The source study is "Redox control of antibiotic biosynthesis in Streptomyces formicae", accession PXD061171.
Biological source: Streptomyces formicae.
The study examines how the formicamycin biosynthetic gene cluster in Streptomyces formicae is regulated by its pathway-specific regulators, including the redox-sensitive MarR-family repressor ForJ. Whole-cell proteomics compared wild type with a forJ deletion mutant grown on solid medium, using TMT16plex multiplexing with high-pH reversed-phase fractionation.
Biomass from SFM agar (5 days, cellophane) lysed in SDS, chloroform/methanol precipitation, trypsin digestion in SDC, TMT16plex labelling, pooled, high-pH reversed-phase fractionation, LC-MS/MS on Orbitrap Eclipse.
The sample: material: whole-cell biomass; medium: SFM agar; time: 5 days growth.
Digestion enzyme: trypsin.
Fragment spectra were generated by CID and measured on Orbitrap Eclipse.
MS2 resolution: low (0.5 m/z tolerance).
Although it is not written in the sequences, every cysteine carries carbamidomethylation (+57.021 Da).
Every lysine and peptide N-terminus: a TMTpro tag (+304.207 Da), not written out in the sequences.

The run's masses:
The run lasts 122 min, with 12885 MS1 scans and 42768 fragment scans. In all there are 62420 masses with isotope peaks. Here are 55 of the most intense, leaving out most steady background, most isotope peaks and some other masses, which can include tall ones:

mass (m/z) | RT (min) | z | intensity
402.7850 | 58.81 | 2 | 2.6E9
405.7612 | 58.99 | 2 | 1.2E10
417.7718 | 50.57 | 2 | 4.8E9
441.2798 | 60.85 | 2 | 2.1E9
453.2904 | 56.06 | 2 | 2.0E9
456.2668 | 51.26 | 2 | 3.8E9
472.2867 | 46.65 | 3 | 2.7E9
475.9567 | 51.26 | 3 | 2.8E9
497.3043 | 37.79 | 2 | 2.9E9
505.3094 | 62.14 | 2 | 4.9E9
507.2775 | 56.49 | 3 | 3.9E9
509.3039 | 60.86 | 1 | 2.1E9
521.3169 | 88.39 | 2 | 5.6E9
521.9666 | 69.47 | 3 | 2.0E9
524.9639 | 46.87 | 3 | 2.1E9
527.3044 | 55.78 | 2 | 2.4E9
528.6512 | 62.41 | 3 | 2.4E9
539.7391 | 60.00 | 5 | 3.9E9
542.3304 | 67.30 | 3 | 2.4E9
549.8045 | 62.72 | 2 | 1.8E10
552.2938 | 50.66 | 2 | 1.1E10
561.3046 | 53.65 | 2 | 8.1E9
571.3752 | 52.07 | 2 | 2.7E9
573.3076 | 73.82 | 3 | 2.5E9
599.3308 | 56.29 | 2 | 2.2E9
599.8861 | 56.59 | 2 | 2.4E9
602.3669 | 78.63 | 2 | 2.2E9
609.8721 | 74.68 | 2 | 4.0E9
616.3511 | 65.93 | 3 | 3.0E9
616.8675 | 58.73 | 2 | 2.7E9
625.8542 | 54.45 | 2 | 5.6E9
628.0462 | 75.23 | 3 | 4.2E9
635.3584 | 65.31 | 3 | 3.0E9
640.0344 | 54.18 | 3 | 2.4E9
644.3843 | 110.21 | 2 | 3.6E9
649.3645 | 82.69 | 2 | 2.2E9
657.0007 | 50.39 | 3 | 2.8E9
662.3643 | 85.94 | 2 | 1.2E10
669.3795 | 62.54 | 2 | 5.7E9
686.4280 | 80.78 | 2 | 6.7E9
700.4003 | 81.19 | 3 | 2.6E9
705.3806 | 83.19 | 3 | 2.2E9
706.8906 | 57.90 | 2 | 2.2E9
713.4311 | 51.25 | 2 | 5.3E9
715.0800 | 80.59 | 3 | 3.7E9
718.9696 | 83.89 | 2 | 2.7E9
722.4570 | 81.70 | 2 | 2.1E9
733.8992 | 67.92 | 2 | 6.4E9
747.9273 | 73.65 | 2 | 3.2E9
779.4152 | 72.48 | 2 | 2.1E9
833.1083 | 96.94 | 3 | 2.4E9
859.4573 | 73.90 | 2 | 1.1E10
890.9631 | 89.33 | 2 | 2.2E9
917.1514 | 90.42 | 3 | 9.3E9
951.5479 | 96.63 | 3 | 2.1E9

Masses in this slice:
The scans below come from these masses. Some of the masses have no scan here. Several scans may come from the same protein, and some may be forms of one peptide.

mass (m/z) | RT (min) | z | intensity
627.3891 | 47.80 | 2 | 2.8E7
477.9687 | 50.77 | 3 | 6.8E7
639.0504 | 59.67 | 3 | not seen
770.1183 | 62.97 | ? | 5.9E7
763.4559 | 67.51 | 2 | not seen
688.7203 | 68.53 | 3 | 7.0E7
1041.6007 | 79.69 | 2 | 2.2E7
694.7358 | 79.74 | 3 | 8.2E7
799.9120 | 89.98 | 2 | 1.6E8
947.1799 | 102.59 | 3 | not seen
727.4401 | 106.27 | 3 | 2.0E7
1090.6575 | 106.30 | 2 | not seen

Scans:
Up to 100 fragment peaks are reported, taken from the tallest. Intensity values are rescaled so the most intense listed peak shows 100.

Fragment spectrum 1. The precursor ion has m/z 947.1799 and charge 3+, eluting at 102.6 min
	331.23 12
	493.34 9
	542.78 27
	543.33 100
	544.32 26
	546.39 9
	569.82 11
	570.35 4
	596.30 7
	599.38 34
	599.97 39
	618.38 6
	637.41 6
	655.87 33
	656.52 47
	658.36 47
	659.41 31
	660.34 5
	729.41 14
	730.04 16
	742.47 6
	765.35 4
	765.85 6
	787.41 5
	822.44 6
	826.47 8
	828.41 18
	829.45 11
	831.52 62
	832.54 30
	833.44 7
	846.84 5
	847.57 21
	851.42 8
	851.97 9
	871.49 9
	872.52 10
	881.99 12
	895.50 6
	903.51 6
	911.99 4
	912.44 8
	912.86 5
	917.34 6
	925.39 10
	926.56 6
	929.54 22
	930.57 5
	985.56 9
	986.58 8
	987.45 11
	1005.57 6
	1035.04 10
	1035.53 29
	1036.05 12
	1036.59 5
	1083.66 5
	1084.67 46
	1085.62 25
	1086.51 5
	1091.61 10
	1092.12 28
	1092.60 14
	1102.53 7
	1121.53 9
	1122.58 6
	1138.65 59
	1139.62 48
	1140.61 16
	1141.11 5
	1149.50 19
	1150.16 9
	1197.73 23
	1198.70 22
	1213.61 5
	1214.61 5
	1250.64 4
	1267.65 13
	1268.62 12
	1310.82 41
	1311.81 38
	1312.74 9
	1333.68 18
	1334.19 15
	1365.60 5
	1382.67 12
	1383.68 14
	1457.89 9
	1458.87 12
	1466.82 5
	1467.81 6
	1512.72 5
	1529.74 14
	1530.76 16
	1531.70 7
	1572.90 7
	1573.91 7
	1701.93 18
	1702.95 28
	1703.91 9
Best hit: GALLGDPGVLIFDEPVNGLDPDGVR 99%
Source protein: Putative ABC transporter ATP-binding protein (KY5_0647, A0A291Q2E5)
What each peak is: 331.23 -> y3; 493.34 -> b8++; 543.33 -> y5; 544.32 -> y5 13C; 546.39 -> b3; 569.82 -> y11++; 599.38 -> b10++; 658.36 -> y6; 729.41 -> b12++; 765.85 -> y14++; 828.41 -> y8; 829.45 -> y8 13C; 831.52 -> b6; 832.54 -> b6 13C; 851.97 -> b14++; 925.39 -> y9-NH3; 926.56 -> y9-NH3 13C; 985.56 -> b8; 1035.53 -> b18++; 1084.67 -> b9; 1085.62 -> b9 13C; 1121.53 -> y11-NH3; 1122.58 -> y11-NH3 13C; 1138.65 -> y11; 1139.62 -> y11 13C; 1149.50 -> b20++; 1197.73 -> b10; 1250.64 -> y12-NH3; 1267.65 -> y12; 1268.62 -> y12 13C; 1310.82 -> b11; 1311.81 -> b11 13C; 1333.68 -> b24++; 1382.67 -> y13; 1457.89 -> b12; 1512.72 -> y14-NH3; 1529.74 -> y14; 1530.76 -> y14 13C; 1572.90 -> b13; 1573.91 -> b13 13C; 1701.93 -> b14

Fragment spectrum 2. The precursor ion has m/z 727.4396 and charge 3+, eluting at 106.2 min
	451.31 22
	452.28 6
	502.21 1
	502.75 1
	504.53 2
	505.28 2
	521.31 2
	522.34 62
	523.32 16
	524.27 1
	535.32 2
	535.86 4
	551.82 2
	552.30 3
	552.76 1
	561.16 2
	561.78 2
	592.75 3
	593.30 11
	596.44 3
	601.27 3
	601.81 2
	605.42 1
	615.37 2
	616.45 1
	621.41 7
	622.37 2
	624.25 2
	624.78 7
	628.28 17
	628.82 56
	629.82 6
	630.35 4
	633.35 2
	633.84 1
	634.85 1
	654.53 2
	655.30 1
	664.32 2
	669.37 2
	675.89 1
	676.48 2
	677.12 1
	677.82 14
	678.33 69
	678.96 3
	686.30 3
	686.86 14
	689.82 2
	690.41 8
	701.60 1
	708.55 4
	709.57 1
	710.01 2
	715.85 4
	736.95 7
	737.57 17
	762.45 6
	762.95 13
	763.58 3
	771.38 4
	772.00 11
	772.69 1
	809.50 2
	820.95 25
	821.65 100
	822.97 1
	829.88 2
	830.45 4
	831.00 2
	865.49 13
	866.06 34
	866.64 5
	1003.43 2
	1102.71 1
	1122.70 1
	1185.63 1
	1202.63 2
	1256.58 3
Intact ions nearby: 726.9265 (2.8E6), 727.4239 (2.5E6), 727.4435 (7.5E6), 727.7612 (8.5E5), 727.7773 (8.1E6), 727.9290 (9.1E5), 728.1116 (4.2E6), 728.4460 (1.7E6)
Best hit: VEEVLEVVGLTSVAK 90%
Source protein: Putative ABC transporter ATP-binding protein (KY5_0647, A0A291Q2E5)
What each peak is: 451.31 -> y1; 452.28 -> y1 13C; 522.34 -> y2; 523.32 -> y2 13C; 621.41 -> y3; 622.37 -> y3 13C; 677.82 -> b10-H2O++ or b10-NH3++; 686.86 -> b10++; 690.41 -> y4-H2O; 708.55 -> y4; 709.57 -> y4 13C; 736.95 -> b11++; 809.50 -> y5; 820.95 -> b13-H2O++; 865.49 -> b14++

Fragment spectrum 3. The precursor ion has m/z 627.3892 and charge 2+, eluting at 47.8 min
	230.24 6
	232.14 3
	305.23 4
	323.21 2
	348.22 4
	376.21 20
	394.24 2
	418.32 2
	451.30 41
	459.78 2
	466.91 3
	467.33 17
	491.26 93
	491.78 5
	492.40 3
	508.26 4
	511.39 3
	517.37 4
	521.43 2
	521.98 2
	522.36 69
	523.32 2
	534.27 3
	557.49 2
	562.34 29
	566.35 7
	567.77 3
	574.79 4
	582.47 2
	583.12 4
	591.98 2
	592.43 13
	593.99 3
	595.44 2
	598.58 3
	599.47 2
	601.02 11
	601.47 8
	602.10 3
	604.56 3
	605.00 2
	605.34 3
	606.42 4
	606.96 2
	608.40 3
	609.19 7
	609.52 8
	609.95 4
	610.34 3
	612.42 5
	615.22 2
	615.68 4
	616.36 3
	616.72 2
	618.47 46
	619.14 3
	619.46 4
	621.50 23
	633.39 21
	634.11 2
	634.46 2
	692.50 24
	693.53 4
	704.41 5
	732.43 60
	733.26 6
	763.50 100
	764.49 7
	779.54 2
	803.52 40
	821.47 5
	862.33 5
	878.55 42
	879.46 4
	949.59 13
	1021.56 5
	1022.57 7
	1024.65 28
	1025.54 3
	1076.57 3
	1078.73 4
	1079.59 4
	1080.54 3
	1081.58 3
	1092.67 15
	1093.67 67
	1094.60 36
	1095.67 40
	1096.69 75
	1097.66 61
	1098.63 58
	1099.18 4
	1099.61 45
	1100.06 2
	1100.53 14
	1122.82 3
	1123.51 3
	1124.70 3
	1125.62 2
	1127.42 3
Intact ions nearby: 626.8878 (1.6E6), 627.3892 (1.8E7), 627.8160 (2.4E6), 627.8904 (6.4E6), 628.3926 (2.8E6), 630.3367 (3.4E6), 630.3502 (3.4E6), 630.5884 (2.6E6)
Best hit: ADAAVAK 99%
Source protein: Elongation factor Ts (tsf, A0A291QGI1)
What each peak is: 348.22 -> a1; 376.21 -> b1; 451.30 -> y1; 491.26 -> b2; 522.36 -> y2; 523.32 -> y2 13C; 534.27 -> a3; 562.34 -> b3; 618.47 -> p-H2O++; 621.50 -> y3; 633.39 -> b4; 692.50 -> y4; 693.53 -> y4 13C; 732.43 -> b5; 733.26 -> b5 13C; 763.50 -> y5; 764.49 -> y5 13C; 803.52 -> b6; 878.55 -> y6; 879.46 -> y6 13C

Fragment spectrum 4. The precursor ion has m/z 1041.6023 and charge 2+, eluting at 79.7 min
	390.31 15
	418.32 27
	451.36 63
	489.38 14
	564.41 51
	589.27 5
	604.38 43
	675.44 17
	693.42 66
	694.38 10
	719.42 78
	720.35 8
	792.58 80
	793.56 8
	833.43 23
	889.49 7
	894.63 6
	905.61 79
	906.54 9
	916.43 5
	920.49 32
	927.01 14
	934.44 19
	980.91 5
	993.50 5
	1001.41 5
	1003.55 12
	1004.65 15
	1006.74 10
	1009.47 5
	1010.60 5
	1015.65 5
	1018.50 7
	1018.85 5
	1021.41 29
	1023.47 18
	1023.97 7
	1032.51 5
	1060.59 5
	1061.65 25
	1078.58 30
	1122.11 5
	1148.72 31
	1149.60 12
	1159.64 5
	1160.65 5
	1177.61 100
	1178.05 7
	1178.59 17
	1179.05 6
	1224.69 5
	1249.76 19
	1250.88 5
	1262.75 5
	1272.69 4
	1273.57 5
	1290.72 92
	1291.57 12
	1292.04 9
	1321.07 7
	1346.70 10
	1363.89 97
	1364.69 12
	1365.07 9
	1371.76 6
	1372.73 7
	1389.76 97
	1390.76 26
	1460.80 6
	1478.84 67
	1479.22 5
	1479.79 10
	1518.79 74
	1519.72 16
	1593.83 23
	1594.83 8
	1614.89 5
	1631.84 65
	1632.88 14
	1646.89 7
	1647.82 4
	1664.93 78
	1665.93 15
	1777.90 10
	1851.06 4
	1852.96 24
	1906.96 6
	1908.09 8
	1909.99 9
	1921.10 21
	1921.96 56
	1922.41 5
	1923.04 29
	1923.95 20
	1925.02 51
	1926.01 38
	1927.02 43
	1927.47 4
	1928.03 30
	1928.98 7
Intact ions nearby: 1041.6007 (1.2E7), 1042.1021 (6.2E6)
Best hit: IADDNTSGVIVELK 99%
Source protein: Elongation factor Ts (tsf, A0A291QGI1)
What each peak is: 390.31 -> a1; 418.32 -> b1; 451.36 -> y1; 489.38 -> b2; 564.41 -> y2; 604.38 -> b3; 675.44 -> y3-H2O; 693.42 -> y3; 694.38 -> y3 13C; 719.42 -> b4; 720.35 -> b4 13C; 792.58 -> y4; 793.56 -> y4 13C; 833.43 -> b5; 905.61 -> y5; 916.43 -> b6-H2O; 934.44 -> b6; 993.50 -> a7; 1003.55 -> b7-H2O; 1004.65 -> y6; 1021.41 -> b7; 1032.51 -> p-H2O++; 1060.59 -> b8-H2O; 1061.65 -> y7; 1078.58 -> b8; 1148.72 -> y8; 1149.60 -> y8 13C; 1159.64 -> b9-H2O; 1160.65 -> b9-NH3; 1177.61 -> b9; 1249.76 -> y9; 1250.88 -> y9 13C; 1262.75 -> a10; 1272.69 -> b10-H2O; 1290.72 -> b10; 1291.57 -> b10 13C; 1346.70 -> y10-NH3; 1363.89 -> y10; 1364.69 -> y10 13C; 1371.76 -> b11-H2O; 1372.73 -> b11-NH3; 1389.76 -> b11; 1390.76 -> b11 13C; 1460.80 -> y11-H2O; 1478.84 -> y11; 1518.79 -> b12; 1519.72 -> b12 13C; 1593.83 -> y12; 1594.83 -> y12 13C; 1614.89 -> b13-NH3; 1631.84 -> b13; 1632.88 -> b13 13C; 1646.89 -> y13-H2O; 1664.93 -> y13; 1665.93 -> y13 13C

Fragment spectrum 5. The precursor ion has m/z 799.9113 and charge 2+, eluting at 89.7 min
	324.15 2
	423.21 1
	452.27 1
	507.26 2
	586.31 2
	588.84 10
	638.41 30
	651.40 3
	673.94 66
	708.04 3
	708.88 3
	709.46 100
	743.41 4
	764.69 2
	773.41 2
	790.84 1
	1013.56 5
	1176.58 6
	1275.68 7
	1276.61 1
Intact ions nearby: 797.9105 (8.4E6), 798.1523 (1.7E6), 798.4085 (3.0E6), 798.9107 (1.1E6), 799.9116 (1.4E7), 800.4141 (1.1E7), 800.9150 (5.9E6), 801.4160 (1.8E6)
Best hit: FAQFSGAYVAAY 90%
Source protein: Elongation factor Ts (tsf, A0A291QGI1)
What each peak is: 324.15 -> y3; 423.21 -> y4; 452.27 -> b1; 586.31 -> y5; 588.84 -> b8++; 638.41 -> b9++; 651.40 -> b3; 1013.56 -> b7; 1176.58 -> b8; 1275.68 -> b9; 1276.61 -> b9 13C

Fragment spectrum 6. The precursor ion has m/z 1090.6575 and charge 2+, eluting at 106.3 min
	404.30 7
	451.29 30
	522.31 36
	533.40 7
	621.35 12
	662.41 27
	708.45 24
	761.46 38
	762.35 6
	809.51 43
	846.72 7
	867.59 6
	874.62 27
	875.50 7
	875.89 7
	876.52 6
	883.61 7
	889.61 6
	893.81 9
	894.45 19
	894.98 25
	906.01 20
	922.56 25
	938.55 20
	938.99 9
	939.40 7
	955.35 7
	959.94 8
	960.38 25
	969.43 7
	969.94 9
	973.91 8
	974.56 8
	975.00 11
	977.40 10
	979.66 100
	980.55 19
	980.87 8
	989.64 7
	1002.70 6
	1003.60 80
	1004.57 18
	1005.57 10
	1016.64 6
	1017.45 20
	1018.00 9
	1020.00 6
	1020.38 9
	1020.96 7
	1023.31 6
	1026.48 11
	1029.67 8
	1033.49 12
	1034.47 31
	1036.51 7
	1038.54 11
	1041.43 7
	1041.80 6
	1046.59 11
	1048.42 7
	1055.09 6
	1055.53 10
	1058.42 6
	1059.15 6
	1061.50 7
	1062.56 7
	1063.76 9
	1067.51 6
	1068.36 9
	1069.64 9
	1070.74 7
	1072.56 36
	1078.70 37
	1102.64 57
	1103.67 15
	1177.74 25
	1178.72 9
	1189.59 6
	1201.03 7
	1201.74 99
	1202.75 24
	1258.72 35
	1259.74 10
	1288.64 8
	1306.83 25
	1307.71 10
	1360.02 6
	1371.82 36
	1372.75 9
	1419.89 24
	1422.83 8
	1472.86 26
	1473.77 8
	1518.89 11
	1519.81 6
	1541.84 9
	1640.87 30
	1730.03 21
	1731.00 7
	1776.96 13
Same neutral mass as scan 2, at another charge and at about the same time. Recurring here: that scan's y1, y2, y3, y4 and y5.
Best hit: VEEVLEVVGLTSVAK 99%
Source protein: Putative ABC transporter ATP-binding protein (KY5_0647, A0A291Q2E5)
What each peak is: 404.30 -> b1; 451.29 -> y1; 522.31 -> y2; 533.40 -> b2; 621.35 -> y3; 662.41 -> b3; 708.45 -> y4; 761.46 -> b4; 762.35 -> b4 13C; 809.51 -> y5; 874.62 -> b5; 875.50 -> b5 13C; 922.56 -> y6; 979.66 -> y7; 980.55 -> y7 13C; 1003.60 -> b6; 1004.57 -> b6 13C; 1078.70 -> y8; 1102.64 -> b7; 1103.67 -> b7 13C; 1177.74 -> y9; 1178.72 -> y9 13C; 1201.74 -> b8; 1202.75 -> b8 13C; 1258.72 -> b9; 1259.74 -> b9 13C; 1306.83 -> y10; 1307.71 -> y10 13C; 1371.82 -> b10; 1372.75 -> b10 13C; 1419.89 -> y11; 1472.86 -> b11; 1473.77 -> b11 13C; 1518.89 -> y12; 1519.81 -> y12 13C; 1541.84 -> b12-H2O; 1640.87 -> b13-H2O; 1730.03 -> b14; 1731.00 -> b14 13C; 1776.96 -> y14

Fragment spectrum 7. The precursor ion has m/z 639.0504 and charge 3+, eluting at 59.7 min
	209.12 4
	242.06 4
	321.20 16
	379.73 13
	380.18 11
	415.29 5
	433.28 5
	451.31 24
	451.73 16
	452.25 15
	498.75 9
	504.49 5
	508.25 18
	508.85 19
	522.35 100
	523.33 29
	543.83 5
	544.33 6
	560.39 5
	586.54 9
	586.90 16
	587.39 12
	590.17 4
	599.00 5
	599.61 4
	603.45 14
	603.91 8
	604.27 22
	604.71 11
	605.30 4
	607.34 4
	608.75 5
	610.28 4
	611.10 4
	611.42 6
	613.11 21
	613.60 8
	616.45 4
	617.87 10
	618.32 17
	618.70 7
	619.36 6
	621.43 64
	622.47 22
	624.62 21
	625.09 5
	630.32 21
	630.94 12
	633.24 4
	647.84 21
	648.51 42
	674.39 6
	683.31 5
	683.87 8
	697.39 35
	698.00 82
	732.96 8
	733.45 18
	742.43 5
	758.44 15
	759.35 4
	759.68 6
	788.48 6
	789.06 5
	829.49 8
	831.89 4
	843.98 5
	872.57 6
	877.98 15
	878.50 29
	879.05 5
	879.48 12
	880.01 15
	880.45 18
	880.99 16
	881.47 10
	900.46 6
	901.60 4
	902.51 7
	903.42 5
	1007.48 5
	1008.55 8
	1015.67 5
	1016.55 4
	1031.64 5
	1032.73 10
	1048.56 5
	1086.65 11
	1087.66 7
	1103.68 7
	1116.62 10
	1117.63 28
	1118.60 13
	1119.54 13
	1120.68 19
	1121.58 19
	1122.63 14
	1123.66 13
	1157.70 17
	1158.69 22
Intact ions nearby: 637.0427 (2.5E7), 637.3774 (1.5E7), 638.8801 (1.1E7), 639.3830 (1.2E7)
Best hit: QAVANNLAAHVAK 99%
Source protein: Elongation factor Ts (tsf, A0A291QGI1)
What each peak is: 379.73 -> y4++; 451.31 -> y1; 451.73 -> b6++; 508.25 -> b7++; 522.35 -> y2; 523.33 -> y2 13C; 543.83 -> b8++; 603.45 -> b3 or y3-H2O; 621.43 -> y3; 622.47 -> y3 13C; 647.84 -> b10++; 674.39 -> b4; 697.39 -> b11++; 758.44 -> y4; 759.35 -> y4 13C; 788.48 -> b5; 829.49 -> y5; 900.46 -> y6; 901.60 -> y6 13C; 902.51 -> b6; 1015.67 -> b7; 1016.55 -> b7 13C; 1086.65 -> b8; 1087.66 -> b8 13C; 1157.70 -> b9

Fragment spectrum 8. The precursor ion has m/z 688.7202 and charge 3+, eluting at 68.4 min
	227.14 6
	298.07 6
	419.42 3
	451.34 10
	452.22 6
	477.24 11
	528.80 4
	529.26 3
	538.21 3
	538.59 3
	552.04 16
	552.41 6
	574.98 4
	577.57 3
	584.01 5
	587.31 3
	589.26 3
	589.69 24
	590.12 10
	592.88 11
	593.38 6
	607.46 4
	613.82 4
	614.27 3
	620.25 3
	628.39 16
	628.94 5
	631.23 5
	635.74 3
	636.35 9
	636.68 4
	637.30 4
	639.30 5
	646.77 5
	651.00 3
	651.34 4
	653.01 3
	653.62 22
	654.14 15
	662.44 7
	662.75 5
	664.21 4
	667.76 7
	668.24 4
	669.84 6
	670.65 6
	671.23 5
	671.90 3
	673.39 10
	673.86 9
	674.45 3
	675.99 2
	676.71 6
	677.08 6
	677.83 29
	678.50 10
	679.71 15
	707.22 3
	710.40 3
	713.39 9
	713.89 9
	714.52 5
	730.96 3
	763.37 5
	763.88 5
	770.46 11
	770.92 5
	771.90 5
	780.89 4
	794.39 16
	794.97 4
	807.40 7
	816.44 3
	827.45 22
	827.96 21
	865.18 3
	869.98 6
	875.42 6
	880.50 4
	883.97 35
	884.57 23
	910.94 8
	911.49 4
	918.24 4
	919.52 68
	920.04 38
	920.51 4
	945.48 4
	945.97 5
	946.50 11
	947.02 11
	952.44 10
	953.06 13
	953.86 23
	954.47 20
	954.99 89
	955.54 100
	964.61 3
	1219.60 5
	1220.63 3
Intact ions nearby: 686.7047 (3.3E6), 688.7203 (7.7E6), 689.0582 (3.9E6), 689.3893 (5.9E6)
Best hit: GDKFQAVANNLAAH 99%
Source protein: Elongation factor Ts (tsf, A0A291QGI1)
What each peak is: 227.14 -> y2; 298.07 -> y3; 477.24 -> b2; 592.88 -> b5++; 628.39 -> b6++; 639.30 -> y6; 677.83 -> b7++; 710.40 -> y7; 713.89 -> b8++; 770.46 -> b9++; 794.39 -> y12++; 827.45 -> b10++; 880.50 -> y9; 883.97 -> b11++; 919.52 -> b12++; 946.50 -> b13-NH3++ or b13-H2O++; 955.54 -> b13++

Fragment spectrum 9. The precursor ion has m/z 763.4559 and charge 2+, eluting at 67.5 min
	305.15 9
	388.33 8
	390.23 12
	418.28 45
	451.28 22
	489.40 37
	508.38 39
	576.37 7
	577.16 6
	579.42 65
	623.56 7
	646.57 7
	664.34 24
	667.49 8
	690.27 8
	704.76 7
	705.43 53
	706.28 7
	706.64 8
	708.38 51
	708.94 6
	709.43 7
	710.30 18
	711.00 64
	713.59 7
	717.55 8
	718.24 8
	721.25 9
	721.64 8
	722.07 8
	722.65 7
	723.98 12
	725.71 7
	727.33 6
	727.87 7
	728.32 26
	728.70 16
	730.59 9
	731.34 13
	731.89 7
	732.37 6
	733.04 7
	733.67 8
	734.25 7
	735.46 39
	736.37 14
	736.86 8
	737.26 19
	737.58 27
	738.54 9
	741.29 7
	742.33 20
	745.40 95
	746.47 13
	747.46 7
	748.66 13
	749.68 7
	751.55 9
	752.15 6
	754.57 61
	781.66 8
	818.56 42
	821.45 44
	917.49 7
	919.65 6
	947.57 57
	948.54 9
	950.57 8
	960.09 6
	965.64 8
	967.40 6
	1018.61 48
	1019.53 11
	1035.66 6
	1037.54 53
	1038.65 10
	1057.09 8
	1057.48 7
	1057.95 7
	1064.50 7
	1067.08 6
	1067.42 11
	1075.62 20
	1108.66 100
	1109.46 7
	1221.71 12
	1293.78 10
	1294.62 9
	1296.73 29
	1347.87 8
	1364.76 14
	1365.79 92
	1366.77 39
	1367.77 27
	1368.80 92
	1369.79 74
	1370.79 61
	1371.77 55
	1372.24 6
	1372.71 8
Best hit: LASEIEAGK 99%
Source protein: Elongation factor Ts (tsf, A0A291QGI1)
What each peak is: 390.23 -> a1; 418.28 -> b1; 451.28 -> y1; 489.40 -> b2; 508.38 -> y2; 576.37 -> b3; 579.42 -> y3; 705.43 -> b4; 706.28 -> b4 13C; 708.38 -> y4; 754.57 -> p-H2O++; 818.56 -> b5; 821.45 -> y5; 919.65 -> a6; 947.57 -> b6; 948.54 -> b6 13C; 950.57 -> y6; 1018.61 -> b7; 1019.53 -> b7 13C; 1037.54 -> y7; 1038.65 -> y7 13C; 1075.62 -> b8; 1108.66 -> y8; 1109.46 -> y8 13C

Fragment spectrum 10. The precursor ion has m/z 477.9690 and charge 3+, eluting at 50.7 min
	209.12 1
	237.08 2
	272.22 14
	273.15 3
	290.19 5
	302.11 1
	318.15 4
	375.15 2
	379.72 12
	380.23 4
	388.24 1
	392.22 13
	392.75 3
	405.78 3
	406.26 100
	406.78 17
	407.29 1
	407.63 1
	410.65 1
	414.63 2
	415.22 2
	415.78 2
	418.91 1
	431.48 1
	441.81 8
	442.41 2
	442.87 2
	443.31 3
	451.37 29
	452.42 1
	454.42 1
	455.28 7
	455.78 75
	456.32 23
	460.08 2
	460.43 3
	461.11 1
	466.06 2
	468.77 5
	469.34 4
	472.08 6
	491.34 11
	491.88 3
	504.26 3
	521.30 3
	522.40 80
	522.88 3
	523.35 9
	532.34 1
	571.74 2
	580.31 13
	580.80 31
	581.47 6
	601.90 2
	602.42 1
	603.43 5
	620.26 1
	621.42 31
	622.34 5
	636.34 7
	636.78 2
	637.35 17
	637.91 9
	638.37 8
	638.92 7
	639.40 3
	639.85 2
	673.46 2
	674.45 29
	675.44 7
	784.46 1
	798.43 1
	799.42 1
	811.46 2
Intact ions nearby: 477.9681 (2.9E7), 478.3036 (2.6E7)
Against scan 7, the neutral mass is about 483.24 Da lighter. Shared peaks include that scan's y1, y2, y3 and y4++. Shifted by that mass, divided by the ion's charge: that scan's b9 to 674.45 (b4 here), b10++ to 406.26 (b5++ here), b11++ to 455.78 (b6++ here).
Best hit: NLAAHVAK 99%
Source protein: Elongation factor Ts (tsf, A0A291QGI1)
What each peak is: 379.72 -> y4++; 406.26 -> b5++; 415.22 -> y5++; 451.37 -> y1; 452.42 -> y1 13C; 455.78 -> b6++; 491.34 -> b7++; 522.40 -> y2; 621.42 -> y3; 622.34 -> y3 13C; 674.45 -> b4; 675.44 -> b4 13C; 811.46 -> b5

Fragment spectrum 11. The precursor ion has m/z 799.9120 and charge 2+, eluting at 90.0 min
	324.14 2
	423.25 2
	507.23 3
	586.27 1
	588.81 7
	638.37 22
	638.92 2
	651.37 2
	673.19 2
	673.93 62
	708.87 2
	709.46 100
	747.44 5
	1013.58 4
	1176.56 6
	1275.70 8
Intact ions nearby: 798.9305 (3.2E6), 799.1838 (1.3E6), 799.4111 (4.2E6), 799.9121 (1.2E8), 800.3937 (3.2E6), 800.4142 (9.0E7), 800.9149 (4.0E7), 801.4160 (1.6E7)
The same precursor as scan 5 and at about the same time. Shared peaks include that scan's b3, b7, b8, b9, b9++, y3, y4 and y5.
Best hit: FAQFSGAYVAAY 90%
Source protein: Elongation factor Ts (tsf, A0A291QGI1)
What each peak is: 324.14 -> y3; 423.25 -> y4; 586.27 -> y5; 638.37 -> b9++; 651.37 -> b3; 1013.58 -> b7; 1176.56 -> b8; 1275.70 -> b9

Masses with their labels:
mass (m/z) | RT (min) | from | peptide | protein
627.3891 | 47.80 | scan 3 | ADAAVAK | tsf
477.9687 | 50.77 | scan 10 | NLAAHVAK | tsf
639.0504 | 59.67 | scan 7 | QAVANNLAAHVAK | tsf
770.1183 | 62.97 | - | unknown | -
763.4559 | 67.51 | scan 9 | LASEIEAGK | tsf
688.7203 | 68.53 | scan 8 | GDKFQAVANNLAAH | tsf
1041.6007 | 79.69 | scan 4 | IADDNTSGVIVELK | tsf
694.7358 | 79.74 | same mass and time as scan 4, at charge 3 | IADDNTSGVIVELK | tsf
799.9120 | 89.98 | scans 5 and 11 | FAQFSGAYVAAY | tsf
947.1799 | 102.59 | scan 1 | GALLGDPGVLIFDEPVNGLDPDGVR | Putative ABC transporter ATP-binding protein (A0A291Q2E5)
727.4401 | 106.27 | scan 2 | VEEVLEVVGLTSVAK | Putative ABC transporter ATP-binding protein (A0A291Q2E5)
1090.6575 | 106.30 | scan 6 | VEEVLEVVGLTSVAK | Putative ABC transporter ATP-binding protein (A0A291Q2E5)

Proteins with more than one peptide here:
- Scans 1, 2 and 6: 2 peptides of Putative ABC transporter ATP-binding protein (KY5_0647, A0A291Q2E5). These scans cover residues 108-122 and 140-164 of its 314 residues.
- Scans 3, 4, 5, 7, 8, 9, 10 and 11: 7 peptides of Elongation factor Ts (tsf, A0A291QGI1). These scans cover residues 66-79, 88-104, 114-122, 144-155 and 176-182 of its 278 residues.